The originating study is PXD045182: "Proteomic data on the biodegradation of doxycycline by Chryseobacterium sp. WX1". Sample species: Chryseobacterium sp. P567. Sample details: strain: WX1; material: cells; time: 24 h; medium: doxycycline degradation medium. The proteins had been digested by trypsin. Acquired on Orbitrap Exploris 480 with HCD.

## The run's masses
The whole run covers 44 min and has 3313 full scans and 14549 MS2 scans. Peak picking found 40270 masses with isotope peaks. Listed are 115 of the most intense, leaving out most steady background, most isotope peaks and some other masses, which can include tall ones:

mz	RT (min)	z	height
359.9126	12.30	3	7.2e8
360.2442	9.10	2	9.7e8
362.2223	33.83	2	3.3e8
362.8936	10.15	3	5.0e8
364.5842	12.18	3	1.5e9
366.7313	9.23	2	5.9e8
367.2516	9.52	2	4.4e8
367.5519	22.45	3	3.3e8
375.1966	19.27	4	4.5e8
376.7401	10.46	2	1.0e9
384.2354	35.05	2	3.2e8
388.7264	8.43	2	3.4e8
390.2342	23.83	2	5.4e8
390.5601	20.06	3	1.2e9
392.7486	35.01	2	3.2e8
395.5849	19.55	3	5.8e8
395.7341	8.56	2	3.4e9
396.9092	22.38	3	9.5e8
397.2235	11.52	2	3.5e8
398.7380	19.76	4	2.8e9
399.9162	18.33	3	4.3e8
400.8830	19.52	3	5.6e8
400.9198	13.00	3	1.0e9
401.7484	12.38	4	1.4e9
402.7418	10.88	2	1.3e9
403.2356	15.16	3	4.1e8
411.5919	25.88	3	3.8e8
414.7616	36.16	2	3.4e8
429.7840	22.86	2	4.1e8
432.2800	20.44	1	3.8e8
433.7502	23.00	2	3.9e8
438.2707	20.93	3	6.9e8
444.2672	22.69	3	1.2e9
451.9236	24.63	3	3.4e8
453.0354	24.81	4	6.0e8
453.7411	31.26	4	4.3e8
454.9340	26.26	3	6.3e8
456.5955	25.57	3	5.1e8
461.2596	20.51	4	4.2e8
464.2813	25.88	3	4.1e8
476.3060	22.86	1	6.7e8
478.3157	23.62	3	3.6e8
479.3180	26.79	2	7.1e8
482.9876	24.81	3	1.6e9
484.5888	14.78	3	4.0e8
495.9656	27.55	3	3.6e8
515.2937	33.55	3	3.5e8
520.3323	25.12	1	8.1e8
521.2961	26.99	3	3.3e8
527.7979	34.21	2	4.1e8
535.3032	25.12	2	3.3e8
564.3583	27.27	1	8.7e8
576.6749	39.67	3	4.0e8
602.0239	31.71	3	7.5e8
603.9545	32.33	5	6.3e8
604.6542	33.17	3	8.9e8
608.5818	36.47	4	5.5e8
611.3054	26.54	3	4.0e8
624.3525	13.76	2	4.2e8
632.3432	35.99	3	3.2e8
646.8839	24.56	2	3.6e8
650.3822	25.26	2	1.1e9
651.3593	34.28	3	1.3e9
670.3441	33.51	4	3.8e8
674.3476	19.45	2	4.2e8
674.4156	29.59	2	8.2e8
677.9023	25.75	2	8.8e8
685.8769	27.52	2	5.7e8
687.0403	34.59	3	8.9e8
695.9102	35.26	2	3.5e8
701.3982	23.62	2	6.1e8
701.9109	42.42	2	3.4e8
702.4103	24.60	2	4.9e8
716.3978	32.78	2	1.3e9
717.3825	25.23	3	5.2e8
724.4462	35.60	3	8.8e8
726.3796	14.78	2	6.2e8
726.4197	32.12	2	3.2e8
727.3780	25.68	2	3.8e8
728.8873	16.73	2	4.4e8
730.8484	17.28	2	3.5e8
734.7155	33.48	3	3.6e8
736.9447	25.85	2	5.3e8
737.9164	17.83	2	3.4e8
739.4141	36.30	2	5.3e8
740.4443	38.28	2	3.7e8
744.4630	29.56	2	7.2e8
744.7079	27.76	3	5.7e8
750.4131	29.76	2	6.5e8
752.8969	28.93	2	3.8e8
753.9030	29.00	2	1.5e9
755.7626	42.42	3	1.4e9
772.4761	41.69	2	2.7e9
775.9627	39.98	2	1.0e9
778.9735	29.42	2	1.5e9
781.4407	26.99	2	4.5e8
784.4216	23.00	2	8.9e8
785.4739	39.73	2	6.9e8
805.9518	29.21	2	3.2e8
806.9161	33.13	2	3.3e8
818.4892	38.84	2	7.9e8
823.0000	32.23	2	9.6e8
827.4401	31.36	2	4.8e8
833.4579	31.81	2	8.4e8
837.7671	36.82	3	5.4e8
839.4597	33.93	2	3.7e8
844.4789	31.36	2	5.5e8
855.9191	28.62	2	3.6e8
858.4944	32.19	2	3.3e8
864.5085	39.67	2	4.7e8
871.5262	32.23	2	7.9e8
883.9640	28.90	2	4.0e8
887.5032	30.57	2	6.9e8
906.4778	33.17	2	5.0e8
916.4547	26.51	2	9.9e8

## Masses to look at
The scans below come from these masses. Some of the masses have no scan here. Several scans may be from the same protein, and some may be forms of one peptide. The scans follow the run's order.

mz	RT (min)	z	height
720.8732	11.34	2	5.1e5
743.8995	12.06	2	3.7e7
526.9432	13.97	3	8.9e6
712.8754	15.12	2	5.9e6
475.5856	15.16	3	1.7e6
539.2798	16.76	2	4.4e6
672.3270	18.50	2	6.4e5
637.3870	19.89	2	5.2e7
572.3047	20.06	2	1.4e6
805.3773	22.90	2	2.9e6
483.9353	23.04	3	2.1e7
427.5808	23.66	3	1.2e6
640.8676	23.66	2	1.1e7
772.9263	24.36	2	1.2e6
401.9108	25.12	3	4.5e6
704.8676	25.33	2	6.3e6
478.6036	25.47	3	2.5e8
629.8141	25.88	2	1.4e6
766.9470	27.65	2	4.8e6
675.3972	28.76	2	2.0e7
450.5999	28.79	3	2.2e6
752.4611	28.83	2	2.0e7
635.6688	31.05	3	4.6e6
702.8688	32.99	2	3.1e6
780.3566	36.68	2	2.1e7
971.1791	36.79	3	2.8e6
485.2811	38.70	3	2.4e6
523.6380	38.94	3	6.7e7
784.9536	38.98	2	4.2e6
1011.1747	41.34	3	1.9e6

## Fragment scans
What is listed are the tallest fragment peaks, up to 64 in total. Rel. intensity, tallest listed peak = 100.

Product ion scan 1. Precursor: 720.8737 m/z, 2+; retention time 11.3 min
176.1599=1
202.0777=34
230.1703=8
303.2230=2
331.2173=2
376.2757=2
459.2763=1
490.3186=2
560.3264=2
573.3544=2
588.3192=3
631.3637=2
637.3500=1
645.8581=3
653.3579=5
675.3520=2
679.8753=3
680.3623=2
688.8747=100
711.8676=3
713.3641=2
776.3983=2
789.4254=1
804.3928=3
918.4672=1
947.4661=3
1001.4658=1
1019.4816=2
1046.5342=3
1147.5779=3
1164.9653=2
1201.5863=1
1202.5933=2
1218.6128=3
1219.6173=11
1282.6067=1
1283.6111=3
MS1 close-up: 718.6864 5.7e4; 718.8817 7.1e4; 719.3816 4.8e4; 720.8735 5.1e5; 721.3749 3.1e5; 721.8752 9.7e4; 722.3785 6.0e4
Fragment ions:
| m/z | ion |
|---|---|
| 376.2757 | y1 +K(tmt) |
| 490.3186 | y2 +N |
| 637.3500 | y3 +M(ox) |
| 331.2173 | b1 +(tmt)-T |
| 459.2763 | b2 +Q |
| 588.3192 | b3 +E |
| 675.3520 | b4 +S |
| 804.3928 | b5 +E |
| 573.3544 | y3-CH4SO |
| 789.4254 | y5-CH4SO |
| 918.4672 | y6-CH4SO |
| 1046.5342 | y7-CH4SO |
| 303.2230 | a1 |
| 560.3264 | a3 |
| 776.3983 | a5 |
| 688.8747 | precursor-CH4SO(2+) |
| 711.8676 | precursor-H2O(2+) |
| 230.1703 | cleaved tag |
Best hit: (tmt)-TQESEM(ox)NK(tmt) 90%
Protein: a variant or close relative of Translocation/assembly module TamB (EU348_06300, A0A411DKE7, Chryseobacterium indologenes)

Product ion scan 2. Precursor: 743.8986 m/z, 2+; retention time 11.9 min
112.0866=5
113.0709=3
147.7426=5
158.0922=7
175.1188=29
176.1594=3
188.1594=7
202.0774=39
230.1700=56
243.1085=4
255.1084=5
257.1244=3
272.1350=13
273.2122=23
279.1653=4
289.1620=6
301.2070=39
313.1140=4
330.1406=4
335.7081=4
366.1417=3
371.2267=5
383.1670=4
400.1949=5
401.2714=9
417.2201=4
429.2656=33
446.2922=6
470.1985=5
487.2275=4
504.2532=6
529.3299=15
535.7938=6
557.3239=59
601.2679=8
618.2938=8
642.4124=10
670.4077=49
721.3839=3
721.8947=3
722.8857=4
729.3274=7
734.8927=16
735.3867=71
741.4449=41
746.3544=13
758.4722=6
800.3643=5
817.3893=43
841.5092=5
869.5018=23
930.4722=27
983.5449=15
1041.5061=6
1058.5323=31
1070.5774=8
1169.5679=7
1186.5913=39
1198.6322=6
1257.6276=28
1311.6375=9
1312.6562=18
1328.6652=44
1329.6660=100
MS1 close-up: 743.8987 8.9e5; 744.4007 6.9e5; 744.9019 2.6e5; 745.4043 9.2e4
Fragment ions:
| m/z | ion |
|---|---|
| 175.1188 | y1 +R |
| 289.1620 | y2 +N |
| 417.2201 | y3 +Q |
| 504.2532 | y4 +S |
| 618.2938 | y5 +N |
| 746.3544 | y6 +Q |
| 817.3893 | y7 +A |
| 930.4722 | y8 +I |
| 1058.5323 | y9 +Q |
| 1186.5913 | y10 +Q |
| 301.2070 | b1 +(tmt)-A |
| 429.2656 | b2 +Q |
| 557.3239 | b3 +Q |
| 670.4077 | b4 +I |
| 741.4449 | b5 +A |
| 869.5018 | b6 +Q |
| 983.5449 | b7 +N |
| 1070.5774 | b8 +S |
| 1198.6322 | b9 +Q |
| 158.0922 | y1-NH3 |
| 272.1350 | y2-NH3 |
| 400.1949 | y3-NH3 |
| 487.2275 | y4-NH3 |
| 601.2679 | y5-NH3 |
| 729.3274 | y6-NH3 |
| 800.3643 | y7-NH3 |
| 1041.5061 | y9-NH3 |
| 1169.5679 | y10-NH3 |
| 273.2122 | a1 |
| 401.2714 | a2 |
| 529.3299 | a3 |
| 642.4124 | a4 |
| 841.5092 | a6 |
| 734.8927 | precursor-H2O(2+) |
| 735.3867 | precursor-NH3(2+) |
| 243.1085 | int. QN |
| 257.1244 | int. QQ |
| 330.1406 | int. QNS |
| 112.0866 | imm(R-NH3) |
| 230.1700 | cleaved tag |
Best hit: (tmt)-AQQIAQNSQNR 99%
Protein: DUF4835 family protein (EU348_13575, A0A411DPA6, Chryseobacterium indologenes)

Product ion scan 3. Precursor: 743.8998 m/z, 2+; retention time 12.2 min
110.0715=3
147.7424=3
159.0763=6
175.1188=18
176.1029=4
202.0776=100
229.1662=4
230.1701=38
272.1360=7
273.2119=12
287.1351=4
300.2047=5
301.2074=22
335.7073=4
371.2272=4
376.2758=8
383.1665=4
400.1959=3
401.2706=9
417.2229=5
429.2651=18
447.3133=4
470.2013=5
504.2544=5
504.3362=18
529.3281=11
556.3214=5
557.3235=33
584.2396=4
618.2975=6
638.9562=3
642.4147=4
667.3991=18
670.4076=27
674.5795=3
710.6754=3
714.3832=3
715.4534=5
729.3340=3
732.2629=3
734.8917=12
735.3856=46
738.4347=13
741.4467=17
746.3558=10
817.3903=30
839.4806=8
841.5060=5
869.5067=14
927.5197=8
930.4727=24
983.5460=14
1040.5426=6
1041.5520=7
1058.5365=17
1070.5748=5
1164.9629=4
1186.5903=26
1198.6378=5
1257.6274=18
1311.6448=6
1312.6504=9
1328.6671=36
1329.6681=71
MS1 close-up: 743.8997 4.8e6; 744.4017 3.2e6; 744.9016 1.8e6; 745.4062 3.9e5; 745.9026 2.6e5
The same precursor as scan 2 and at about the same time. Shared peaks include scan 2's y3, y4, y5, y6, y7, y8, y9 and y10.
Fragment ions:
| m/z | ion |
|---|---|
| 175.1188 | y1 +R |
| 417.2229 | y3 +QN |
| 504.2544 | y4 +S |
| 618.2975 | y5 +N |
| 746.3558 | y6 +Q |
| 817.3903 | y7 +A |
| 930.4727 | y8 +I |
| 1058.5365 | y9 +Q |
| 1186.5903 | y10 +Q |
| 301.2074 | b1 +(tmt)-A |
| 429.2651 | b2 +Q |
| 557.3235 | b3 +Q |
| 670.4076 | b4 +I |
| 741.4467 | b5 +A |
| 869.5067 | b6 +Q |
| 983.5460 | b7 +N |
| 1070.5748 | b8 +S |
| 1198.6378 | b9 +Q |
| 272.1360 | y2-NH3 |
| 400.1959 | y3-NH3 |
| 729.3340 | y6-NH3 |
| 273.2119 | a1 |
| 401.2706 | a2 |
| 529.3281 | a3 |
| 642.4147 | a4 |
| 841.5060 | a6 |
| 734.8917 | precursor-H2O(2+) |
| 735.3856 | precursor-NH3(2+) |
| 230.1701 | cleaved tag |
Best hit: (tmt)-AQQIAQNSQNR 99%
Protein: DUF4835 family protein (EU348_13575, A0A411DPA6, Chryseobacterium indologenes)

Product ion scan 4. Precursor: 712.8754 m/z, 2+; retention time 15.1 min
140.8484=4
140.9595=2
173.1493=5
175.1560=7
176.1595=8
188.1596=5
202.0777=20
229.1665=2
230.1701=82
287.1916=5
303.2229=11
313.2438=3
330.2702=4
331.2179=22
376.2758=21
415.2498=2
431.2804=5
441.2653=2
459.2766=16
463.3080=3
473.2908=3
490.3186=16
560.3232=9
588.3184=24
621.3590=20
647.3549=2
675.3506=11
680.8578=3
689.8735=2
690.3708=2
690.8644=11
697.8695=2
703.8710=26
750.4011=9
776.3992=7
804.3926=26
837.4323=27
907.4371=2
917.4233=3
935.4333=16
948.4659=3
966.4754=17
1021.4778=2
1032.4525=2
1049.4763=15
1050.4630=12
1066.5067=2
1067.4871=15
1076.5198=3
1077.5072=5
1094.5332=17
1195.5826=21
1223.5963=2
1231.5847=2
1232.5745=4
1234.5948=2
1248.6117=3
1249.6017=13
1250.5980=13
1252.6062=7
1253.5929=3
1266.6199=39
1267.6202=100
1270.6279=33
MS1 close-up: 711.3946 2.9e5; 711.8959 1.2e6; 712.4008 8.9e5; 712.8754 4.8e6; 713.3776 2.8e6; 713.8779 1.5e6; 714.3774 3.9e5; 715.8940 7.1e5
Against scan 1, this peptide measures about 16.00 Da lighter. Shared peaks include that scan's b1, b2, b3, b4, b5, y1 and y2. Shifted by that mass: that scan's y3 to 621.3590.
Fragment ions:
| m/z | ion |
|---|---|
| 376.2758 | y1 +K(tmt) |
| 490.3186 | y2 +N |
| 621.3590 | y3 +M |
| 750.4011 | y4 +E |
| 837.4323 | y5 +S |
| 966.4754 | y6 +E |
| 1094.5332 | y7 +Q |
| 331.2179 | b1 +(tmt)-T |
| 459.2766 | b2 +Q |
| 588.3184 | b3 +E |
| 675.3506 | b4 +S |
| 804.3926 | b5 +E |
| 935.4333 | b6 +M |
| 1049.4763 | b7 +N |
| 473.2908 | y2-NH3 |
| 948.4659 | y6-H2O |
| 1076.5198 | y7-H2O |
| 1077.5072 | y7-NH3 |
| 441.2653 | b2-H2O |
| 917.4233 | b6-H2O |
| 1032.4525 | b7-NH3 |
| 303.2229 | a1 |
| 431.2804 | a2 |
| 560.3232 | a3 |
| 647.3549 | a4 |
| 776.3992 | a5 |
| 907.4371 | a6 |
| 1021.4778 | a7 |
| 703.8710 | precursor-H2O(2+) |
| 230.1701 | cleaved tag |
Best hit: (tmt)-TQESEMNK(tmt) 99%
Protein: a variant or close relative of Translocation/assembly module TamB (EU348_06300, A0A411DKE7, Chryseobacterium indologenes)

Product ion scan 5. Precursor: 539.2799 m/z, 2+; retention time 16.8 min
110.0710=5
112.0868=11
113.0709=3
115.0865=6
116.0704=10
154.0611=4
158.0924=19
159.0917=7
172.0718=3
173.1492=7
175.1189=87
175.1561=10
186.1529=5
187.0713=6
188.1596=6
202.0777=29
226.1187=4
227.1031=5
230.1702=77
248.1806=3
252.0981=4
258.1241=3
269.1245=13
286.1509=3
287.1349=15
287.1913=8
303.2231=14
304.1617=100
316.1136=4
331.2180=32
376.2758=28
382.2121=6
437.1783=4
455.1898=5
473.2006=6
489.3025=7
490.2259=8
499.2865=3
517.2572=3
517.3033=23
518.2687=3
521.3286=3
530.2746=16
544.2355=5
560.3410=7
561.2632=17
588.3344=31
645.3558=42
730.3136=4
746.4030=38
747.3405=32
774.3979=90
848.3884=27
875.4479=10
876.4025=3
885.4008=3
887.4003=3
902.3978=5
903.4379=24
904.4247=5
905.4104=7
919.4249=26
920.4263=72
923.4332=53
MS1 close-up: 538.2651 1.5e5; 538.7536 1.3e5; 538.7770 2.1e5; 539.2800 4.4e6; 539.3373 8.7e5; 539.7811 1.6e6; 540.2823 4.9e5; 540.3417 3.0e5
Fragment ions:
| m/z | ion |
|---|---|
| 175.1189 | y1 +R |
| 304.1617 | y2 +E |
| 490.2259 | y4 +GE |
| 561.2632 | y5 +A |
| 747.3405 | y6 +W |
| 331.2180 | b1 +(tmt)-T |
| 588.3344 | b3 +WA |
| 645.3558 | b4 +G |
| 774.3979 | b5 +E |
| 903.4379 | b6 +E |
| 158.0924 | y1-NH3 |
| 286.1509 | y2-H2O |
| 287.1349 | y2-NH3 |
| 473.2006 | y4-NH3 |
| 544.2355 | y5-NH3 |
| 730.3136 | y6-NH3 |
| 499.2865 | b2-H2O |
| 303.2231 | a1 |
| 489.3025 | a2 |
| 560.3410 | a3 |
| 746.4030 | a5 |
| 875.4479 | a6 |
| 530.2746 | precursor-H2O(2+) |
| 187.0713 | int. GE |
| 258.1241 | int. WA |
| 316.1136 | int. GEE |
| 112.0868 | imm(R-NH3) |
| 159.0917 | imm(W) |
| 230.1702 | cleaved tag |
Best hit: (tmt)-TWAGEER 99%
Protein: N-acetyltransferase (EU348_15300, A0A411DTY9, Chryseobacterium indologenes)

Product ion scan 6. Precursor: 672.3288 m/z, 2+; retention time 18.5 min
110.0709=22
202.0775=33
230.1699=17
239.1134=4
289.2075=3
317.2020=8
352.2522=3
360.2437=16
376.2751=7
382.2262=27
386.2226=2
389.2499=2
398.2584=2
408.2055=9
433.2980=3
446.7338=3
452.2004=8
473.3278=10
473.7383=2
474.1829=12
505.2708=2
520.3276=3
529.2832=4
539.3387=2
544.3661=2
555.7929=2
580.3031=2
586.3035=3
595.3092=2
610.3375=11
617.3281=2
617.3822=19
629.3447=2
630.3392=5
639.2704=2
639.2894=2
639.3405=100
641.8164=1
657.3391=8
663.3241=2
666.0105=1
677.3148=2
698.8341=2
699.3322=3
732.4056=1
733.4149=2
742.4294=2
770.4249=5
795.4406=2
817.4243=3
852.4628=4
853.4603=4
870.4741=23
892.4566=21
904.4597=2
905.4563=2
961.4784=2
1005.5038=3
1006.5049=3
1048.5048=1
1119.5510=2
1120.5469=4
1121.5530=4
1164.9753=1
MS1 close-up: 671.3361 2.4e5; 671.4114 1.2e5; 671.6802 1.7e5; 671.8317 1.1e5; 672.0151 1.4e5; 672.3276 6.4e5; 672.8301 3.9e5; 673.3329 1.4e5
Fragment ions: none
Best hit: none found

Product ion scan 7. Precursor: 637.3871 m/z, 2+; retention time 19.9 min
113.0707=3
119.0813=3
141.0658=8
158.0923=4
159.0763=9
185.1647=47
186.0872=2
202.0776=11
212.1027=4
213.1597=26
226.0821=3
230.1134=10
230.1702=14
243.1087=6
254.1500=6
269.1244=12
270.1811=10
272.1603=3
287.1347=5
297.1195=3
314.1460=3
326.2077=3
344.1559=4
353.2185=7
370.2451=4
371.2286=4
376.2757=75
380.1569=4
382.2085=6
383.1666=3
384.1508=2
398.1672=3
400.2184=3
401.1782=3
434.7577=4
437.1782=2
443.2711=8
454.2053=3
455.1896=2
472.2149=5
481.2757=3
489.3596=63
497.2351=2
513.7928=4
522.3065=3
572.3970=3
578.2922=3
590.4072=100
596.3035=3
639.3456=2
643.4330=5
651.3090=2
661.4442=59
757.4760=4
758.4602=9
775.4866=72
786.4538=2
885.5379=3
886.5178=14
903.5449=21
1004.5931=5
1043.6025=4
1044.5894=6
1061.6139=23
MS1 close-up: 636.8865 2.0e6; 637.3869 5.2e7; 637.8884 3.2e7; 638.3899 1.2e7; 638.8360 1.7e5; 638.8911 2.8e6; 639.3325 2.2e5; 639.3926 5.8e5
Fragment ions:
| m/z | ion |
|---|---|
| 376.2757 | y1 +K(tmt) |
| 489.3596 | y2 +L |
| 590.4072 | y3 +T |
| 661.4442 | y4 +A |
| 775.4866 | y5 +N |
| 903.5449 | y6 +Q |
| 1004.5931 | y7 +T |
| 1061.6139 | y8 +G |
| 213.1597 | b2 +VL |
| 270.1811 | b3 +G |
| 371.2286 | b4 +T |
| 572.3970 | y3-H2O |
| 643.4330 | y4-H2O |
| 757.4760 | y5-H2O |
| 758.4602 | y5-NH3 |
| 885.5379 | y6-H2O |
| 886.5178 | y6-NH3 |
| 443.2711 | y6-H2O(2+) |
| 1043.6025 | y8-H2O |
| 1044.5894 | y8-NH3 |
| 522.3065 | y8-H2O(2+) |
| 353.2185 | b4-H2O |
| 481.2757 | b5-H2O |
| 596.3035 | b6-NH3 |
| 185.1647 | a2 |
| 141.0658 | int. GT-H2O |
| 158.0923 | int. NA-CO |
| 159.0763 | int. GT |
| 186.0872 | int. NA |
| 212.1027 | int. TQ-H2O |
| 230.1134 | int. TQ |
| 243.1087 | int. QN |
| 254.1500 | int. LGT-H2O |
| 269.1244 | int. GTQ-H2O |
| 272.1603 | int. LGT |
| 287.1347 | int. GTQ |
| 314.1460 | int. QNA |
| 344.1559 | int. TQN |
| 400.2184 | int. LGTQ |
| 401.1782 | int. GTQN |
| 230.1702 | cleaved tag |
Best hit: VLGTQNATLK(tmt) 99%
Protein: Multifunctional fusion protein (fabZ, A0A411DJN2, Chryseobacterium indologenes)

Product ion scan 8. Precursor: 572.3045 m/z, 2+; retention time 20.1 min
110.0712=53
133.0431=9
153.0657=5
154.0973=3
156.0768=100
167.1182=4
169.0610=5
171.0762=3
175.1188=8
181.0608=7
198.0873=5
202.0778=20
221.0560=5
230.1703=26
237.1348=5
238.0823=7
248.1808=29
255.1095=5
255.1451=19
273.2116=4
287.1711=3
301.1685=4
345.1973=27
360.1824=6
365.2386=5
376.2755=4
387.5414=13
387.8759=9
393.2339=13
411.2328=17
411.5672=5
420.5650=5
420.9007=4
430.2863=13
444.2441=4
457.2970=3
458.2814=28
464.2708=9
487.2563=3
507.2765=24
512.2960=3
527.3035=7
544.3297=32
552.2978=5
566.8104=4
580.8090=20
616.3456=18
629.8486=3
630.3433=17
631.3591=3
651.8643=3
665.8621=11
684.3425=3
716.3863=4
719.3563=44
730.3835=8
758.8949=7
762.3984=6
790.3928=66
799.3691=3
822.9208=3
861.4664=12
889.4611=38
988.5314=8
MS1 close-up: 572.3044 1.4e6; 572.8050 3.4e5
Fragment ions:
| m/z | ion |
|---|---|
| 156.0768 | y1 +H |
| 255.1451 | y2 +V |
| 393.2339 | b1 +(tmt)-Y |
| 507.2765 | b2 +N |
| 719.3563 | b4 +PD |
| 790.3928 | b5 +A |
| 889.4611 | b6 +V |
| 988.5314 | b7 +V |
| 237.1348 | y2-H2O |
| 365.2386 | a1 |
| 762.3984 | a5 |
| 861.4664 | a6 |
| 110.0712 | imm(H) |
| 230.1703 | cleaved tag |
Best hit: (tmt)-YNPDAVVH 99%
Protein: dTDP-glucose 4,6-dehydratase (rfbB, A0AAJ1VJY9, Chryseobacterium gambrini)

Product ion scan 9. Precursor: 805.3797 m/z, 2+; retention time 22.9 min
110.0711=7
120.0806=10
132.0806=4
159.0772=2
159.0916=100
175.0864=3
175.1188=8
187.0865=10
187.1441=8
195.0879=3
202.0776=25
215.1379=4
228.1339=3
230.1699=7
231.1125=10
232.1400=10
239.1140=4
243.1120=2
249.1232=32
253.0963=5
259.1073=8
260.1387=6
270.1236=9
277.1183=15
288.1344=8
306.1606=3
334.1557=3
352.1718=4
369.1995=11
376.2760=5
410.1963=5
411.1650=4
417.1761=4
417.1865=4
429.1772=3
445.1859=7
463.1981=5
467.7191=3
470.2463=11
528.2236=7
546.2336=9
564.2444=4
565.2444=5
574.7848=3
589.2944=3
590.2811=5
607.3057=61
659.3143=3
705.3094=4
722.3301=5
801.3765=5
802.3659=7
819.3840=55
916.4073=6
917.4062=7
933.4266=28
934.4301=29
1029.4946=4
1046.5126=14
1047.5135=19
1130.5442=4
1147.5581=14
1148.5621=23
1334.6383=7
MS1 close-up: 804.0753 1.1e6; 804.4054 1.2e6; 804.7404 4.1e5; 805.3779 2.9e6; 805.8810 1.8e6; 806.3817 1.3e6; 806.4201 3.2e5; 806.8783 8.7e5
Fragment ions:
| m/z | ion |
|---|---|
| 175.1188 | y1 +R |
| 232.1400 | y2 +G |
| 369.1995 | y3 +H |
| 470.2463 | y4 +T |
| 607.3057 | y5 +H |
| 722.3301 | y6 +D |
| 819.3840 | y7 +P |
| 410.1963 | y7(2+) |
| 933.4266 | y8 +N |
| 1046.5126 | y9 +L |
| 1147.5581 | y10 +T |
| 277.1183 | b2 +EF |
| 463.1981 | b3 +W |
| 564.2444 | b4 +T |
| 352.1718 | y3-NH3 |
| 589.2944 | y5-H2O |
| 590.2811 | y5-NH3 |
| 705.3094 | y6-NH3 |
| 801.3765 | y7-H2O |
| 802.3659 | y7-NH3 |
| 916.4073 | y8-NH3 |
| 259.1073 | b2-H2O |
| 445.1859 | b3-H2O |
| 546.2336 | b4-H2O |
| 659.3143 | b5-H2O |
| 249.1232 | a2 |
| 187.1441 | int. TL-CO |
| 195.0879 | int. HG |
| 215.1379 | int. TL |
| 228.1339 | int. LN |
| 239.1140 | int. HT |
| 260.1387 | int. WT-CO |
| 270.1236 | int. WT-H2O |
| 288.1344 | int. WT |
| 306.1606 | int. FW-CO |
| 334.1557 | int. FW |
| 110.0711 | imm(H) |
| 120.0806 | imm(F) |
| 159.0916 | imm(W) |
| 934.4301 | y8 isotope |
Best hit: EFWTLNPDHTHGR 99%
Protein: dTDP-glucose 4,6-dehydratase (rfbB, A0AAJ1VJY9, Chryseobacterium gambrini)

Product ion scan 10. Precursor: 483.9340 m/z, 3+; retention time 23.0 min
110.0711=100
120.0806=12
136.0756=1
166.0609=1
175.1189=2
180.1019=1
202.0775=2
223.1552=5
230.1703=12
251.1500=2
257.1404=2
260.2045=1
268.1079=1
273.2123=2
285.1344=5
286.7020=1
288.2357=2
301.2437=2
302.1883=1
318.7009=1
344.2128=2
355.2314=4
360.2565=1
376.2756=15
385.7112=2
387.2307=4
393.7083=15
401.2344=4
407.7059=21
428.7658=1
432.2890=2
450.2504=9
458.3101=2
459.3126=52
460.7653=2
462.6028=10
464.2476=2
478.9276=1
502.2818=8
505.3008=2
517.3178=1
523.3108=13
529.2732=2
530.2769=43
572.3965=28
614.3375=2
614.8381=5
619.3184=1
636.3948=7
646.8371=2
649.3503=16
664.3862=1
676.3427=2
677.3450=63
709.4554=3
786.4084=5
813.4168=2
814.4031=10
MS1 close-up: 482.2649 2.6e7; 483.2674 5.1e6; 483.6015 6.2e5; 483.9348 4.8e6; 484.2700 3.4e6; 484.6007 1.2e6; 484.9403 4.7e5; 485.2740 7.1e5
Fragment ions:
| m/z | ion |
|---|---|
| 376.2756 | y1 +K(tmt) |
| 523.3108 | y2 +M(ox) |
| 636.3948 | y3 +I |
| 318.7009 | y3(2+) |
| 387.2307 | y4(2+) +H |
| 460.7653 | y5(2+) +F |
| 344.2128 | b1 +(tmt)-N |
| 401.2344 | b2 +G |
| 530.2769 | b3 +E |
| 677.3450 | b4 +F |
| 814.4031 | b5 +H |
| 407.7059 | b5(2+) |
| 464.2476 | b6(2+) +I |
| 459.3126 | y2-CH4SO |
| 505.3008 | y2-H2O |
| 572.3965 | y3-CH4SO |
| 286.7020 | y3-CH4SO(2+) |
| 709.4554 | y4-CH4SO |
| 355.2314 | y4-CH4SO(2+) |
| 428.7658 | y5-CH4SO(2+) |
| 502.2818 | a3 |
| 649.3503 | a4 |
| 786.4084 | a5 |
| 462.6028 | precursor-CH4SO(3+) |
| 223.1552 | int. HI-CO |
| 251.1500 | int. HI |
| 257.1404 | int. FH-CO |
| 285.1344 | int. FH |
| 110.0711 | imm(H) |
| 120.0806 | imm(F) |
| 230.1703 | cleaved tag |
Best hit: (tmt)-NGEFHIM(ox)K(tmt) 99%
Protein: F0F1 ATP synthase subunit epsilon (EU348_11315, A0A411DN04, Chryseobacterium indologenes)

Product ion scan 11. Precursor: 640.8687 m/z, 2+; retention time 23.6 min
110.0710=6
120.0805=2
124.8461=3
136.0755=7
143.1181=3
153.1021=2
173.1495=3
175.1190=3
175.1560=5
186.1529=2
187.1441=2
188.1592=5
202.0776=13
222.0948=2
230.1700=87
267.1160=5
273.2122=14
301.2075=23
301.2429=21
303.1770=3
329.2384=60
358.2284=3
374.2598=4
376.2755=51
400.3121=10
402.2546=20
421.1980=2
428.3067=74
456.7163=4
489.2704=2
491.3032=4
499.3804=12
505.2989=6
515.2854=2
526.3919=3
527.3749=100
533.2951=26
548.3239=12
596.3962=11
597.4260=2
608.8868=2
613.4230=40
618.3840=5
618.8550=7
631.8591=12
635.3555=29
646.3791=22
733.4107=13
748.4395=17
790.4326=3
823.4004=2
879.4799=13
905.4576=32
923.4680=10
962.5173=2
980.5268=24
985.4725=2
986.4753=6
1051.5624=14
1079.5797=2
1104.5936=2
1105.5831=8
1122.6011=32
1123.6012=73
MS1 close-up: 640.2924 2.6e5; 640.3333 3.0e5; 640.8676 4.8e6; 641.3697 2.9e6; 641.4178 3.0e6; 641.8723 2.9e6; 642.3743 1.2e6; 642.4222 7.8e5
Fragment ions:
| m/z | ion |
|---|---|
| 376.2755 | y1 +K(tmt) |
| 491.3032 | y2 +D |
| 548.3239 | y3 +G |
| 635.3555 | y4 +S |
| 748.4395 | y5 +L |
| 879.4799 | y6 +M |
| 980.5268 | y7 +T |
| 301.2075 | b1 +(tmt)-A |
| 402.2546 | b2 +T |
| 533.2951 | b3 +M |
| 646.3791 | b4 +L |
| 733.4107 | b5 +S |
| 790.4326 | b6 +G |
| 905.4576 | b7 +D |
| 962.5173 | y7-H2O |
| 515.2854 | b3-H2O |
| 273.2122 | a1 |
| 374.2598 | a2 |
| 505.2989 | a3 |
| 618.3840 | a4 |
| 631.8591 | precursor-H2O(2+) |
| 230.1700 | cleaved tag |
Best hit: (tmt)-ATMLSGDK(tmt) 99%
Protein: P-type Zn(2+) transporter (AOB46_14800, A0A0N0ZTF3, Chryseobacterium indologenes)

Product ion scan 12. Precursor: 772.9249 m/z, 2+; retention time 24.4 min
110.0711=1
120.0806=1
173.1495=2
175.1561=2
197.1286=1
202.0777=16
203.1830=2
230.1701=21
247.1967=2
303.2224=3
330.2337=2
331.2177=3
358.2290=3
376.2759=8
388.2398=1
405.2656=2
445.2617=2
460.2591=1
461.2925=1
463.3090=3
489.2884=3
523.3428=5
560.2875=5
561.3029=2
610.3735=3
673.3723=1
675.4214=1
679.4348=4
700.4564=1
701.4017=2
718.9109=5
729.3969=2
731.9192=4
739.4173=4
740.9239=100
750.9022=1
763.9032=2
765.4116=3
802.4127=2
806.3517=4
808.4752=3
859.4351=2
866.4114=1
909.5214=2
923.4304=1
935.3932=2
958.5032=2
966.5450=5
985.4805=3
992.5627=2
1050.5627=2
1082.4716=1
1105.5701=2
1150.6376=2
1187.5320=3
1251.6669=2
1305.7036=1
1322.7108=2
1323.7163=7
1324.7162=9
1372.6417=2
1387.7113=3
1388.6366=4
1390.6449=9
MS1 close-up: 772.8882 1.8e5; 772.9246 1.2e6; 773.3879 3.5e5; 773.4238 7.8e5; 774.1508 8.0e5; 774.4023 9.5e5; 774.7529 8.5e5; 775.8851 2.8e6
Fragment ions:
| m/z | ion |
|---|---|
| 376.2759 | y1 +K(tmt) |
| 523.3428 | y2 +F |
| 679.4348 | y4 +GV |
| 808.4752 | y5 +E |
| 909.5214 | y6 +T |
| 331.2177 | b1 +(tmt)-T |
| 388.2398 | b2 +G |
| 489.2884 | b3 +T |
| 866.4114 | b6 +M(ox)TE |
| 923.4304 | b7 +G |
| 992.5627 | y7-CH4SO |
| 673.3723 | b5-CH4SO |
| 802.4127 | b6-CH4SO |
| 859.4351 | b7-CH4SO |
| 958.5032 | b8-CH4SO |
| 1105.5701 | b9-CH4SO |
| 303.2224 | a1 |
| 461.2925 | a3 |
| 740.9239 | precursor-CH4SO(2+) |
| 120.0806 | imm(F) |
| 230.1701 | cleaved tag |
Best hit: (tmt)-TGTM(ox)TEGVFK(tmt) 90%
Protein: P-type Zn(2+) transporter (AOB46_14800, A0A0N0ZTF3, Chryseobacterium indologenes)

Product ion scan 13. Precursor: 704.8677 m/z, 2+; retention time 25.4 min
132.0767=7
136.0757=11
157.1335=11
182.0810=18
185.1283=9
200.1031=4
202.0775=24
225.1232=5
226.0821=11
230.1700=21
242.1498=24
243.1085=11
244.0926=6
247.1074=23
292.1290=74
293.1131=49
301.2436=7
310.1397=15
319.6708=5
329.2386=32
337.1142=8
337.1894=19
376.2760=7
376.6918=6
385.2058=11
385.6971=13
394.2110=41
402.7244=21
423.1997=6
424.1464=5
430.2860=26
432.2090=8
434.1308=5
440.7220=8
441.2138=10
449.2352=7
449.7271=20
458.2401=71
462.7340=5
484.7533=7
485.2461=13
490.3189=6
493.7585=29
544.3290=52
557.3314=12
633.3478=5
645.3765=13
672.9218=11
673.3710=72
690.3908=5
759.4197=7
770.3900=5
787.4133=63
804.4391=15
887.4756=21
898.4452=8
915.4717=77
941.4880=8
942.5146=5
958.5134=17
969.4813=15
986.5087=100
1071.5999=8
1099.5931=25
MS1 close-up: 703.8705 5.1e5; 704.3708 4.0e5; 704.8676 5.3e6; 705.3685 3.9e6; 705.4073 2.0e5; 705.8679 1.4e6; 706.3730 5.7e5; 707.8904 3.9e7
Fragment ions:
| m/z | ion |
|---|---|
| 182.0810 | y1 +Y |
| 310.1397 | y2 +Q |
| 329.2386 | b1 +(tmt)-V |
| 430.2860 | b2 +T |
| 544.3290 | b3 +N |
| 673.3710 | b4 +E |
| 787.4133 | b5 +N |
| 915.4717 | b6 +Q |
| 986.5087 | b7 +A |
| 1099.5931 | b8 +L |
| 292.1290 | y2-H2O |
| 293.1131 | y2-NH3 |
| 770.3900 | b5-NH3 |
| 898.4452 | b6-NH3 |
| 969.4813 | b7-NH3 |
| 301.2436 | a1 |
| 645.3765 | a4 |
| 759.4197 | a5 |
| 887.4756 | a6 |
| 958.5134 | a7 |
| 1071.5999 | a8 |
| 157.1335 | int. AL-CO |
| 185.1283 | int. AL |
| 200.1031 | int. QA |
| 226.0821 | int. NE-H2O |
| 242.1498 | int. LQ |
| 243.1085 | int. NQ |
| 244.0926 | int. NE |
| 136.0757 | imm(Y) |
| 230.1700 | cleaved tag |
Best hit: (tmt)-VTNENQALQY 99%
Protein: a variant or close relative of Translocation/assembly module TamB (EU348_06300, A0A411DKE7, Chryseobacterium indologenes)

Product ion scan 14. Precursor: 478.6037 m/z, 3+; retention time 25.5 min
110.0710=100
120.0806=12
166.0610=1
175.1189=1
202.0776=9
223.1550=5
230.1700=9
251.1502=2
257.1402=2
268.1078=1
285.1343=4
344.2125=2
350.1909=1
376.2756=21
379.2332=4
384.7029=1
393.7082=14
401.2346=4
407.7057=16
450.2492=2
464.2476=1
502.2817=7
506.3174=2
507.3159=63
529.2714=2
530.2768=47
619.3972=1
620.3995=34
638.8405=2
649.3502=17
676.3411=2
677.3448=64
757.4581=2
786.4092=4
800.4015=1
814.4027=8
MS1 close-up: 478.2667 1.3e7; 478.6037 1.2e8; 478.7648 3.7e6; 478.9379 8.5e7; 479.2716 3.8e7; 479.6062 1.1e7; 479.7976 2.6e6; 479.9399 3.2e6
Against scan 10, the neutral mass is about 15.99 Da lighter. The peaks in common include scan 10's b1, b2, b3, b4, b5, b5(2+), b6(2+) and y1. Shifted by that mass, divided by the ion's charge: that scan's y2 to 507.3159, y3 to 620.3995, y4(2+) to 379.2332.
Fragment ions:
| m/z | ion |
|---|---|
| 376.2756 | y1 +K(tmt) |
| 507.3159 | y2 +M |
| 620.3995 | y3 +I |
| 757.4581 | y4 +H |
| 379.2332 | y4(2+) |
| 344.2125 | b1 +(tmt)-N |
| 401.2346 | b2 +G |
| 530.2768 | b3 +E |
| 677.3448 | b4 +F |
| 814.4027 | b5 +H |
| 407.7057 | b5(2+) |
| 464.2476 | b6(2+) +I |
| 502.2817 | a3 |
| 649.3502 | a4 |
| 786.4092 | a5 |
| 223.1550 | int. HI-CO |
| 251.1502 | int. HI |
| 257.1402 | int. FH-CO |
| 285.1343 | int. FH |
| 110.0710 | imm(H) |
| 120.0806 | imm(F) |
| 230.1700 | cleaved tag |
Best hit: (tmt)-NGEFHIMK(tmt) 99%
Protein: F0F1 ATP synthase subunit epsilon (EU348_11315, A0A411DN04, Chryseobacterium indologenes)

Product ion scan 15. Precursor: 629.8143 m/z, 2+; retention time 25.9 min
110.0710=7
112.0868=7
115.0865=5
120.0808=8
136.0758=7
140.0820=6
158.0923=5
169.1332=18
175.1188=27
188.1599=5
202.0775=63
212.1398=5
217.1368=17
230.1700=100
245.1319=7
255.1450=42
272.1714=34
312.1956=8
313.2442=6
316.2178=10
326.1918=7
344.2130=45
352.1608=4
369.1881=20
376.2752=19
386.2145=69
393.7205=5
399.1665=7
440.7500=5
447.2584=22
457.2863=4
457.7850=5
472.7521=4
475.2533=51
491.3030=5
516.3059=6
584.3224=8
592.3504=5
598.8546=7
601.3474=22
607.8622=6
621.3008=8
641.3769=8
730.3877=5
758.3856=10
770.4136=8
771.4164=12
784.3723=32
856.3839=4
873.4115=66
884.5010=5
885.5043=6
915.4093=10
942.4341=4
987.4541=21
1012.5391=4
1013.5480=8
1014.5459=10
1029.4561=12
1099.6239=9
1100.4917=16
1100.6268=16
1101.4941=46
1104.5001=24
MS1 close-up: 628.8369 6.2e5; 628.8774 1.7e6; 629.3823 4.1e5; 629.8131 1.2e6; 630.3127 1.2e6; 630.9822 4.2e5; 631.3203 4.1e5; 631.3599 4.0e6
Fragment ions:
| m/z | ion |
|---|---|
| 175.1188 | y1 +R |
| 272.1714 | y2 +P |
| 386.2145 | y3 +N |
| 784.3723 | y6 +PWD |
| 915.4093 | y7 +M |
| 344.2130 | b1 +(tmt)-N |
| 475.2533 | b2 +M |
| 758.3856 | b4 +PW |
| 873.4115 | b5 +D |
| 987.4541 | b6 +N |
| 158.0923 | y1-NH3 |
| 255.1450 | y2-NH3 |
| 369.1881 | y3-NH3 |
| 856.3839 | b5-NH3 |
| 316.2178 | a1 |
| 447.2584 | a2 |
| 730.3877 | a4 |
| 621.3008 | precursor-NH3(2+) |
| 399.1665 | int. PWD |
| 112.0868 | imm(R-NH3) |
| 230.1700 | cleaved tag |
Best hit: (tmt)-NMPWDNPR 99%
Protein: SusC/RagA family TonB-linked outer membrane protein (EU348_08340, A0A411DLD7, Chryseobacterium indologenes)

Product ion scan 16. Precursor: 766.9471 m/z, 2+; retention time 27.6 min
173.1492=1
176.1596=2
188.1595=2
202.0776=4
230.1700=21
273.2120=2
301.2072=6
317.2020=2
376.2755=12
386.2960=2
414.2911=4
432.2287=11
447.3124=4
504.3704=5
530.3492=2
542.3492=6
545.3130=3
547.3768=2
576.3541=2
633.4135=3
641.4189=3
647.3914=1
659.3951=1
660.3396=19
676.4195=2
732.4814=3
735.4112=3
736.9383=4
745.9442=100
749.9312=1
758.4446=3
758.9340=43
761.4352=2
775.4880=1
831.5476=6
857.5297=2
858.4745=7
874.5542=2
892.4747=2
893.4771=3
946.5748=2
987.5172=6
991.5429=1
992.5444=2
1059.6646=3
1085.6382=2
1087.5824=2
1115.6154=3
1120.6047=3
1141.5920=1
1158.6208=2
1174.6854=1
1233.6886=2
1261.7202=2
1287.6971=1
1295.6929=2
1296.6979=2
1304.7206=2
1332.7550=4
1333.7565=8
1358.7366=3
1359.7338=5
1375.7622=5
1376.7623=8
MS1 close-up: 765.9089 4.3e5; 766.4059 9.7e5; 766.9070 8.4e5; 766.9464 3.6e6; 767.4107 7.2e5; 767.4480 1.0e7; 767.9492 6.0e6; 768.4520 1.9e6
Fragment ions:
| m/z | ion |
|---|---|
| 376.2755 | y1 +K(tmt) |
| 447.3124 | y2 +A |
| 576.3541 | y3 +E |
| 647.3914 | y4 +A |
| 761.4352 | y5 +N |
| 892.4747 | y6 +M |
| 991.5429 | y7 +V |
| 301.2072 | b1 +(tmt)-A |
| 414.2911 | b2 +I |
| 542.3492 | b3 +Q |
| 641.4189 | b4 +V |
| 273.2120 | a1 |
| 386.2960 | a2 |
| 230.1700 | cleaved tag |
Best hit: (tmt)-AIQVMNAEAK(tmt) 90%
Protein: Alkaline phosphatase family protein (EU348_18275, A0A411DU18, Chryseobacterium indologenes)

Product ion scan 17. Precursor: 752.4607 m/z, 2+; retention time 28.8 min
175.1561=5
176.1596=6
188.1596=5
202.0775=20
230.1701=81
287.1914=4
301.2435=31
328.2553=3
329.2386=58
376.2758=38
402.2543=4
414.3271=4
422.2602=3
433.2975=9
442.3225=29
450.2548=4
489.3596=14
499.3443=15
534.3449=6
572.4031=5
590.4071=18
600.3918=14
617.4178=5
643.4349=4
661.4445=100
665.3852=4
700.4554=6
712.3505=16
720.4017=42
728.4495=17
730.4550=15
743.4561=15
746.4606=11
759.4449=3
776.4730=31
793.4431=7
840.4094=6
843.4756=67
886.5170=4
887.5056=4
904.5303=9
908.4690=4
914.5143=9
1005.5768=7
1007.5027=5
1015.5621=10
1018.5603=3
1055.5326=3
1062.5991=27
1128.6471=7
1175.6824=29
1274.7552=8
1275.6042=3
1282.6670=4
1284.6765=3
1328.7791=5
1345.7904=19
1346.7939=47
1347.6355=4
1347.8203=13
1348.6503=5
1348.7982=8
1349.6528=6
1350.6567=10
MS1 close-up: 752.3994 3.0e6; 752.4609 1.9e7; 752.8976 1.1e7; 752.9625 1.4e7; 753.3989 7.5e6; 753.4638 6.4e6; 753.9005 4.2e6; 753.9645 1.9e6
Against scan 7, this peptide measures about 230.15 Da heavier. Recurring here: scan 7's y1, y2, y3 and y4.
Fragment ions:
| m/z | ion |
|---|---|
| 376.2758 | y1 +K(tmt) |
| 489.3596 | y2 +L |
| 590.4071 | y3 +T |
| 661.4445 | y4 +A |
| 776.4730 | y5 +N(deam) |
| 904.5303 | y6 +Q |
| 1005.5768 | y7 +T |
| 1062.5991 | y8 +G |
| 1175.6824 | y9 +L |
| 329.2386 | b1 +(tmt)-V |
| 442.3225 | b2 +L |
| 499.3443 | b3 +G |
| 600.3918 | b4 +T |
| 728.4495 | b5 +Q |
| 843.4756 | b6 +N(deam) |
| 914.5143 | b7 +A |
| 1015.5621 | b8 +T |
| 1128.6471 | b9 +L |
| 643.4349 | y4-H2O |
| 759.4449 | y5-NH3 |
| 886.5170 | y6-H2O |
| 887.5056 | y6-NH3 |
| 301.2435 | a1 |
| 414.3271 | a2 |
| 700.4554 | a5 |
| 743.4561 | precursor-H2O(2+) |
| 230.1701 | cleaved tag |
Best hit: (tmt)-VLGTQN(deam)ATLK(tmt) 99%
Protein: Multifunctional fusion protein (fabZ, A0A411DJN2, Chryseobacterium indologenes)

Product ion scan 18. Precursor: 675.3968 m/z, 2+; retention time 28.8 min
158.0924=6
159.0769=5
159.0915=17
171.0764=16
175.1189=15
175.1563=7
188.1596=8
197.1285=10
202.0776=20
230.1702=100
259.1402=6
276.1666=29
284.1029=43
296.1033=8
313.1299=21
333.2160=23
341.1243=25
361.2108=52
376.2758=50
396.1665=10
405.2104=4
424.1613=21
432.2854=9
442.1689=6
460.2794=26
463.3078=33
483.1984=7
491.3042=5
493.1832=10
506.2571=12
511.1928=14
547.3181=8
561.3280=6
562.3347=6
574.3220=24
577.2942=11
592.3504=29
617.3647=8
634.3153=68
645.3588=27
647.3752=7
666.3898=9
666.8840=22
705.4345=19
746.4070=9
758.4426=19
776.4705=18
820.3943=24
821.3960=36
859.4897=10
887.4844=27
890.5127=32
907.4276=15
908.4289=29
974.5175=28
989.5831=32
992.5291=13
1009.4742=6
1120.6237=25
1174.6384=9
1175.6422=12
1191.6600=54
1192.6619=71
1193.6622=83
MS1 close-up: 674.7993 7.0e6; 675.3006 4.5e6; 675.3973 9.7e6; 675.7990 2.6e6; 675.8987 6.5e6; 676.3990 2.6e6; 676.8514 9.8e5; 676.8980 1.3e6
Fragment ions:
| m/z | ion |
|---|---|
| 376.2758 | y1 +K(tmt) |
| 463.3078 | y2 +S |
| 592.3504 | y3 +E |
| 705.4345 | y4 +L |
| 776.4705 | y5 +A |
| 890.5127 | y6 +N |
| 989.5831 | y7 +V |
| 361.2108 | b1 +(tmt)-M |
| 460.2794 | b2 +V |
| 574.3220 | b3 +N |
| 645.3588 | b4 +A |
| 758.4426 | b5 +L |
| 887.4844 | b6 +E |
| 974.5175 | b7 +S |
| 333.2160 | a1 |
| 432.2854 | a2 |
| 617.3647 | a4 |
| 859.4897 | a6 |
| 666.3898 | precursor-H2O(2+) |
| 666.8840 | precursor-NH3(2+) |
| 230.1702 | cleaved tag |
Best hit: (tmt)-MVNALESK(tmt) 98%
Protein: P-type Zn(2+) transporter (AOB46_14800, A0A0N0ZTF3, Chryseobacterium indologenes)

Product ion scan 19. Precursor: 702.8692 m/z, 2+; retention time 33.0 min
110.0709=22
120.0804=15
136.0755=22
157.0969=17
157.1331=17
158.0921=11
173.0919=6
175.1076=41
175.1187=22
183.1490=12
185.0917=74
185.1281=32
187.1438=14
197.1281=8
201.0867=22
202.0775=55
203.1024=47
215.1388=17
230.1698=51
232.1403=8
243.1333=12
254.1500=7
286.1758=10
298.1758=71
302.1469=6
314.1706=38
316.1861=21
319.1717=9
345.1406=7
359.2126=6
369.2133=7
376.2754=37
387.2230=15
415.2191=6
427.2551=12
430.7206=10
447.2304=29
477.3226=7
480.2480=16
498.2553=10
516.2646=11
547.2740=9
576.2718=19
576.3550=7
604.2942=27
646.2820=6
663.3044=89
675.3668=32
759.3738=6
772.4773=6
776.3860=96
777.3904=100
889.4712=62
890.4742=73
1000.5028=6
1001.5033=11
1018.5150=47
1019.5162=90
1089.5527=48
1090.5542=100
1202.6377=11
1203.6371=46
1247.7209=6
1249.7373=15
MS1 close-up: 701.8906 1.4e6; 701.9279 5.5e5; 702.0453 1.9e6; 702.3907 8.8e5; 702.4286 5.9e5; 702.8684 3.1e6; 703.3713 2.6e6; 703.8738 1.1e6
Fragment ions:
| m/z | ion |
|---|---|
| 175.1187 | y1 +R |
| 232.1403 | y2 +G |
| 319.1717 | y3 +S |
| 447.2304 | y4 +Q |
| 576.2718 | y5 +E |
| 663.3044 | y6 +S |
| 776.3860 | y7 +I |
| 889.4712 | y8 +I |
| 1018.5150 | y9 +E |
| 1089.5527 | y10 +A |
| 1202.6377 | y11 +L |
| 203.1024 | b2 +TT |
| 316.1861 | b3 +L |
| 387.2230 | b4 +A |
| 516.2646 | b5 +E |
| 158.0921 | y1-NH3 |
| 302.1469 | y3-NH3 |
| 646.2820 | y6-NH3 |
| 1000.5028 | y9-H2O |
| 185.0917 | b2-H2O |
| 298.1758 | b3-H2O |
| 369.2133 | b4-H2O |
| 498.2553 | b5-H2O |
| 175.1076 | a2 |
| 157.1331 | int. LA-CO |
| 173.0919 | int. AE-CO |
| 185.1281 | int. LA |
| 187.1438 | int. TL-CO |
| 197.1281 | int. TL-H2O |
| 201.0867 | int. AE |
| 215.1388 | int. TL |
| 243.1333 | int. EI |
| 286.1758 | int. TLA |
| 314.1706 | int. LAE |
| 345.1406 | int. SEQ |
| 415.2191 | int. TLAE |
| 427.2551 | int. LAEI |
Best hit: TTLAEIISEQSGR 99%
Protein: Replication-associated recombination protein A (EU348_09250, A0A411DLZ3, Chryseobacterium indologenes)

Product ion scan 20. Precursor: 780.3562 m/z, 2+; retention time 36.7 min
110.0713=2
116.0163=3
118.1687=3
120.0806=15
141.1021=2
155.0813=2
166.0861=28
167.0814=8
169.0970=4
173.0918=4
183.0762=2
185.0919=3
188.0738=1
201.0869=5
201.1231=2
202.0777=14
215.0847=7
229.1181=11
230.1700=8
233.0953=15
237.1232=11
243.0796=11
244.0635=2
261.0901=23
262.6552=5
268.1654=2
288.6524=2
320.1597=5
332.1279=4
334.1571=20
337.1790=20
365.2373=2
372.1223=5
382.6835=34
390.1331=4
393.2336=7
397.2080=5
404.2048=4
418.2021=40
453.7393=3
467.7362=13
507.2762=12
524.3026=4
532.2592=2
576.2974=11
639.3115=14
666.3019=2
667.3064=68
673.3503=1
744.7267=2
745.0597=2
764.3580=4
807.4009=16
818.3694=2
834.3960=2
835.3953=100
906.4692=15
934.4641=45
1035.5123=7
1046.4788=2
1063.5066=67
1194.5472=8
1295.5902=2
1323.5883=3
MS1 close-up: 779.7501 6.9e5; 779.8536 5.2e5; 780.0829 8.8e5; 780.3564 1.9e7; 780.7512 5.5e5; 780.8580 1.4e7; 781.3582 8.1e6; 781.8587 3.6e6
Fragment ions:
| m/z | ion |
|---|---|
| 166.0861 | y1 +F |
| 237.1232 | y2 +A |
| 393.2336 | b1 +(tmt)-Y |
| 507.2762 | b2 +N |
| 667.3064 | b3 +C(cam) |
| 764.3580 | b4 +P |
| 835.3953 | b5 +A |
| 934.4641 | b6 +V |
| 1063.5066 | b7 +E |
| 1194.5472 | b8 +M |
| 1323.5883 | b9 +E |
| 818.3694 | b5-NH3 |
| 1046.4788 | b7-NH3 |
| 365.2373 | a1 |
| 639.3115 | a3 |
| 807.4009 | a5 |
| 906.4692 | a6 |
| 1035.5123 | a7 |
| 1295.5902 | a9 |
| 141.1021 | int. PA-CO |
| 169.0970 | int. PA |
| 173.0918 | int. EA-CO |
| 183.0762 | int. EA-H2O |
| 201.0869 | int. EA |
| 201.1231 | int. VE-CO |
| 229.1181 | int. VE |
| 233.0953 | int. EM-CO |
| 243.0796 | int. EM-H2O |
| 261.0901 | int. EM |
| 268.1654 | int. PAV |
| 332.1279 | int. MEA |
| 372.1223 | int. EME-H2O |
| 390.1331 | int. EME |
| 397.2080 | int. PAVE |
| 120.0806 | imm(F) |
| 230.1700 | cleaved tag |
Best hit: (tmt)-YNC(cam)PAVEMEAF 99%
Protein: Uridine phosphorylase (deoD, A0A5R9PST0, Chryseobacterium indologenes)

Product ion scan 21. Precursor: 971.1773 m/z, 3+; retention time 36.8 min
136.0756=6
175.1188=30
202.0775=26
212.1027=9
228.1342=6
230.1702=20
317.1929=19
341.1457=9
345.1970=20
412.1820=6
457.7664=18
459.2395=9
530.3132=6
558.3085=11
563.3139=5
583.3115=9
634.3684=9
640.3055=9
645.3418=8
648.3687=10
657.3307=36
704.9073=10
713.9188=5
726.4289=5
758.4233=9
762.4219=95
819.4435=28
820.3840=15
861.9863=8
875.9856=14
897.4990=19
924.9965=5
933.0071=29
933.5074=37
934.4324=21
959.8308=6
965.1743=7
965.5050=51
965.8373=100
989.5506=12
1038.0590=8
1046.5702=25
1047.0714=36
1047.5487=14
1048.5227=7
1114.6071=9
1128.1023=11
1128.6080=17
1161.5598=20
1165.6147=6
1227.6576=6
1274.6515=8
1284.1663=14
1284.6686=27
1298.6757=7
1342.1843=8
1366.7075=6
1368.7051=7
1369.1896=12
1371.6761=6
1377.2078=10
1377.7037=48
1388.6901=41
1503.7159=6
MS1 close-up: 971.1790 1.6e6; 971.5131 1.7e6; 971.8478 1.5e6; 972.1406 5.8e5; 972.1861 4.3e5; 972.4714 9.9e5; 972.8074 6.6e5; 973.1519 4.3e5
Fragment ions:
| m/z | ion |
|---|---|
| 175.1188 | y1 +R |
| 317.1929 | y3 +AA |
| 657.3307 | y6 +PNE |
| 934.4324 | y8 +NY |
| 1161.5598 | y10 +NL |
| 1274.6515 | y11 +L |
| 1388.6901 | y12 +N |
| 1503.7159 | y13 +D |
| 1284.1663 | y23(2+) |
| 345.1970 | b1 +(tmt)-D |
| 459.2395 | b2 +N |
| 558.3085 | b3 +V |
| 645.3418 | b4 +S |
| 758.4233 | b5 +I |
| 457.7664 | b6(2+) +R |
| 563.3139 | b8(2+) +PN |
| 648.3687 | b10(2+) +GI |
| 704.9073 | b11(2+) +L |
| 762.4219 | b12(2+) +D |
| 819.4435 | b13(2+) +N |
| 875.9856 | b14(2+) +L |
| 933.0071 | b15(2+) +N |
| 989.5506 | b16(2+) +L |
| 1046.5702 | b17(2+) +N |
| 1128.1023 | b18(2+) +Y |
| 640.3055 | y6-NH3 |
| 1371.6761 | y12-NH3 |
| 897.4990 | b6-NH3 |
| 1165.6147 | b9-NH3 |
| 583.3115 | b9-NH3(2+) |
| 1038.0590 | b17-NH3(2+) |
| 530.3132 | a3 |
| 965.1743 | precursor-H2O(3+) |
| 965.5050 | precursor-NH3(3+) |
| 212.1027 | int. PN |
| 228.1342 | int. NL |
| 341.1457 | int. PNE |
| 412.1820 | int. PNEA |
| 136.0756 | imm(Y) |
| 230.1702 | cleaved tag |
| 933.5074 | b15(2+) isotope |
| 965.8373 | precursor-NH3(3+) isotope |
| 1047.0714 | b17(2+) isotope |
| 1128.6080 | b18(2+) isotope |
| 1284.6686 | y23(2+) isotope |
Best hit: (tmt)-DNVSIRPNGILDNLNLNYPNEAAR 99%
Protein: Multifunctional fusion protein (fabZ, A0A411DJN2, Chryseobacterium indologenes)

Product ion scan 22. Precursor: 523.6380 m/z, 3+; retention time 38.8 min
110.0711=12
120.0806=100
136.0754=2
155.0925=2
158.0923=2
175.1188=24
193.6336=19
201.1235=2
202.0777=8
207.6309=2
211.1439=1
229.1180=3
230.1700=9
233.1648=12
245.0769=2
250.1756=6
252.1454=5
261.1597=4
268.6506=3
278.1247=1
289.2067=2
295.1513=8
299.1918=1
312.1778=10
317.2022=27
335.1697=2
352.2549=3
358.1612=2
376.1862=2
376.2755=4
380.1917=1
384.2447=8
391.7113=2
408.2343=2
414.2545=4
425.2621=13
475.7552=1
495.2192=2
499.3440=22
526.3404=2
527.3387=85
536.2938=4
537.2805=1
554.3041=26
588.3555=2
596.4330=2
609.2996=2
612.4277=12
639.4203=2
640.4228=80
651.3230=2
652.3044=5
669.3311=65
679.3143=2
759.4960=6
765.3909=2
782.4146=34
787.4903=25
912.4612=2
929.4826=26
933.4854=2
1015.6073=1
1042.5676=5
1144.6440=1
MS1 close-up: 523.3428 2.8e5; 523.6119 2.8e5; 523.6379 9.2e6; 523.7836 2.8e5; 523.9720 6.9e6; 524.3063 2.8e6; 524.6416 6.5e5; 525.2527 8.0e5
Fragment ions:
| m/z | ion |
|---|---|
| 175.1188 | y1 +R |
| 312.1778 | y2 +H |
| 425.2621 | y3 +I |
| 554.3041 | y4 +E |
| 669.3311 | y5 +D |
| 335.1697 | y5(2+) |
| 782.4146 | y6 +I |
| 391.7113 | y6(2+) |
| 929.4826 | y7 +F |
| 1042.5676 | y8 +L |
| 317.2022 | b1 +(tmt)-S |
| 414.2545 | b2 +P |
| 527.3387 | b3 +I |
| 640.4228 | b4 +L |
| 787.4903 | b5 +F |
| 1015.6073 | b7 +ID |
| 1144.6440 | b8 +E |
| 158.0923 | y1-NH3 |
| 295.1513 | y2-NH3 |
| 408.2343 | y3-NH3 |
| 536.2938 | y4-H2O |
| 537.2805 | y4-NH3 |
| 268.6506 | y4-H2O(2+) |
| 651.3230 | y5-H2O |
| 652.3044 | y5-NH3 |
| 765.3909 | y6-NH3 |
| 912.4612 | y7-NH3 |
| 289.2067 | a1 |
| 499.3440 | a3 |
| 612.4277 | a4 |
| 759.4960 | a5 |
| 201.1235 | int. ID-CO |
| 211.1439 | int. PI |
| 229.1180 | int. ID |
| 233.1648 | int. LF-CO |
| 245.0769 | int. DE |
| 261.1597 | int. LF |
| 358.1612 | int. IDE |
| 376.1862 | int. FID |
| 380.1917 | int. EIH |
| 495.2192 | int. DEIH |
| 110.0711 | imm(H) |
| 120.0806 | imm(F) |
| 230.1700 | cleaved tag |
Best hit: (tmt)-SPILFIDEIHR 99%
Protein: Replication-associated recombination protein A (EU348_09250, A0A411DLZ3, Chryseobacterium indologenes)

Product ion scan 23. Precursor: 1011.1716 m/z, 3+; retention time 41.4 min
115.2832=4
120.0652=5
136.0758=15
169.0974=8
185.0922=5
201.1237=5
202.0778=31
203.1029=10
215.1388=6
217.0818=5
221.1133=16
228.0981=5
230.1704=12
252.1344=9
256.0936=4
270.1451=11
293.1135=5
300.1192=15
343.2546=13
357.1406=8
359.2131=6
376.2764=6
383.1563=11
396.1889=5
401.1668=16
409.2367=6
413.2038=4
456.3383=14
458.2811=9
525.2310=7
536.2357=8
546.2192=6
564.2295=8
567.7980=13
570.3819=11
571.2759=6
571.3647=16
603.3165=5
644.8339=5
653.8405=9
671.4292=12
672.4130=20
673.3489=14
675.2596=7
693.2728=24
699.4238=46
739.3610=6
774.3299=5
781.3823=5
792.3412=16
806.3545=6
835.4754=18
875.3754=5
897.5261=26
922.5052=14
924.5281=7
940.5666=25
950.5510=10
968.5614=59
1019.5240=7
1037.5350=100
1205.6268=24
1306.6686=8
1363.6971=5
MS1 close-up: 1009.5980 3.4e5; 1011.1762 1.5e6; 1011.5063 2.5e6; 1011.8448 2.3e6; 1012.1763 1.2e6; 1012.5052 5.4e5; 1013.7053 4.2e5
Fragment ions:
| m/z | ion |
|---|---|
| 120.0652 | y1 +T |
| 221.1133 | y2 +T |
| 359.2131 | b1 +(tmt)-E |
| 458.2811 | b2 +V |
| 571.3647 | b3 +L |
| 672.4130 | b4 +T |
| 835.4754 | b5 +Y |
| 922.5052 | b6 +S |
| 1037.5350 | b7 +D |
| 1205.6268 | b9 +PA |
| 1306.6686 | b10 +T |
| 1363.6971 | b11 +G |
| 203.1029 | y2-H2O |
| 1019.5240 | b7-H2O |
| 252.1344 | int. PAT-H2O |
| 270.1451 | int. PAT |
| 300.1192 | int. SDP |
| 401.1668 | int. PSDT |
| 413.2038 | int. IPSD |
| 564.2295 | int. PSDTY |
| 693.2728 | int. PSDTYE |
| 136.0758 | imm(Y) |
| 230.1704 | cleaved tag |
Best hit: (tmt)-EVLTYSDPATGSEITIIPSDTYEVTT 90%
Protein: Multifunctional fusion protein (fabZ, A0A411DJN2, Chryseobacterium indologenes)

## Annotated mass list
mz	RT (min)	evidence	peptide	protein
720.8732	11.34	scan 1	(tmt)-TQESEM(ox)NK(tmt)	a variant or close relative of Translocation/assembly module TamB (A0A411DKE7)
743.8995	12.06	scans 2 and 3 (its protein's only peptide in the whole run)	(tmt)-AQQIAQNSQNR	DUF4835 family protein (A0A411DPA6) (rests on one peptide)
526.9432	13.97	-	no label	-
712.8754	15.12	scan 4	(tmt)-TQESEMNK(tmt)	a variant or close relative of Translocation/assembly module TamB (A0A411DKE7)
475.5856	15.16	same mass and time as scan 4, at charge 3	(tmt)-TQESEMNK(tmt)	a variant or close relative of Translocation/assembly module TamB (A0A411DKE7)
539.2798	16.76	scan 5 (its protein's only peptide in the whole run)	(tmt)-TWAGEER	N-acetyltransferase (A0A411DTY9) (rests on one peptide)
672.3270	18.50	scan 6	no label	-
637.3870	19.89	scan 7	VLGTQNATLK(tmt)	fabZ
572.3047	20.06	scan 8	(tmt)-YNPDAVVH	rfbB
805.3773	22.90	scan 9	EFWTLNPDHTHGR	rfbB
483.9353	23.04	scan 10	(tmt)-NGEFHIM(ox)K(tmt)	F0F1 ATP synthase subunit epsilon (A0A411DN04)
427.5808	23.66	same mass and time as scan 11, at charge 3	(tmt)-ATMLSGDK(tmt)	P-type Zn(2+) transporter (A0A0N0ZTF3)
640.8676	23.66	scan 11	(tmt)-ATMLSGDK(tmt)	P-type Zn(2+) transporter (A0A0N0ZTF3)
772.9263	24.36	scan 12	(tmt)-TGTM(ox)TEGVFK(tmt)	P-type Zn(2+) transporter (A0A0N0ZTF3)
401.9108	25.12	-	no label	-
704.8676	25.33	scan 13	(tmt)-VTNENQALQY	a variant or close relative of Translocation/assembly module TamB (A0A411DKE7)
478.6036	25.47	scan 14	(tmt)-NGEFHIMK(tmt)	F0F1 ATP synthase subunit epsilon (A0A411DN04)
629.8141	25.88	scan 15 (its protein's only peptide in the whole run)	(tmt)-NMPWDNPR	SusC/RagA family TonB-linked outer membrane protein (A0A411DLD7) (rests on one peptide)
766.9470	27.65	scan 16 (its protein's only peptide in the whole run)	(tmt)-AIQVMNAEAK(tmt)	Alkaline phosphatase family protein (A0A411DU18) (rests on one peptide)
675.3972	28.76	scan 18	(tmt)-MVNALESK(tmt)	P-type Zn(2+) transporter (A0A0N0ZTF3)
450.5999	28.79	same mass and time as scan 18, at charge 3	(tmt)-MVNALESK(tmt)	P-type Zn(2+) transporter (A0A0N0ZTF3)
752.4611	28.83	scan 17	(tmt)-VLGTQN(deam)ATLK(tmt)	fabZ
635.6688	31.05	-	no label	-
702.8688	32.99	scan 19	TTLAEIISEQSGR	Replication-associated recombination protein A (A0A411DLZ3)
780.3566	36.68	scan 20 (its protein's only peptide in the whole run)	(tmt)-YNC(cam)PAVEMEAF	deoD (rests on one peptide)
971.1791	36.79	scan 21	(tmt)-DNVSIRPNGILDNLNLNYPNEAAR	fabZ
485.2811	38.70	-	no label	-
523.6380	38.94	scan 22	(tmt)-SPILFIDEIHR	Replication-associated recombination protein A (A0A411DLZ3)
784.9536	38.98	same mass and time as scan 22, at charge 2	(tmt)-SPILFIDEIHR	Replication-associated recombination protein A (A0A411DLZ3)
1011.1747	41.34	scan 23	(tmt)-EVLTYSDPATGSEITIIPSDTYEVTT	fabZ

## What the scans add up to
- Scans 1, 4 and 13: 2 peptides of Translocation/assembly module TamB (EU348_06300, A0A411DKE7, Chryseobacterium indologenes) or of its close relatives.
- Scans 7, 17, 21 and 23: 3 peptides of Multifunctional fusion protein (fabZ, A0A411DJN2, Chryseobacterium indologenes). These scans cover residues 134-159, 167-176 and 237-260 of its 465 residues.
- Scans 8 and 9: 2 peptides of dTDP-glucose 4,6-dehydratase (rfbB, A0AAJ1VJY9, Chryseobacterium gambrini). These scans cover residues 74-81 and 115-127 of its 359 residues.
- Scans 11, 12 and 18: 3 peptides of P-type Zn(2+) transporter (AOB46_14800, A0A0N0ZTF3, Chryseobacterium indologenes). These scans cover residues 356-365, 383-390 and 495-502 of its 653 residues.
- Scans 19 and 22: 2 peptides of Replication-associated recombination protein A (EU348_09250, A0A411DLZ3, Chryseobacterium indologenes). These scans cover residues 55-67 and 99-109 of its 425 residues.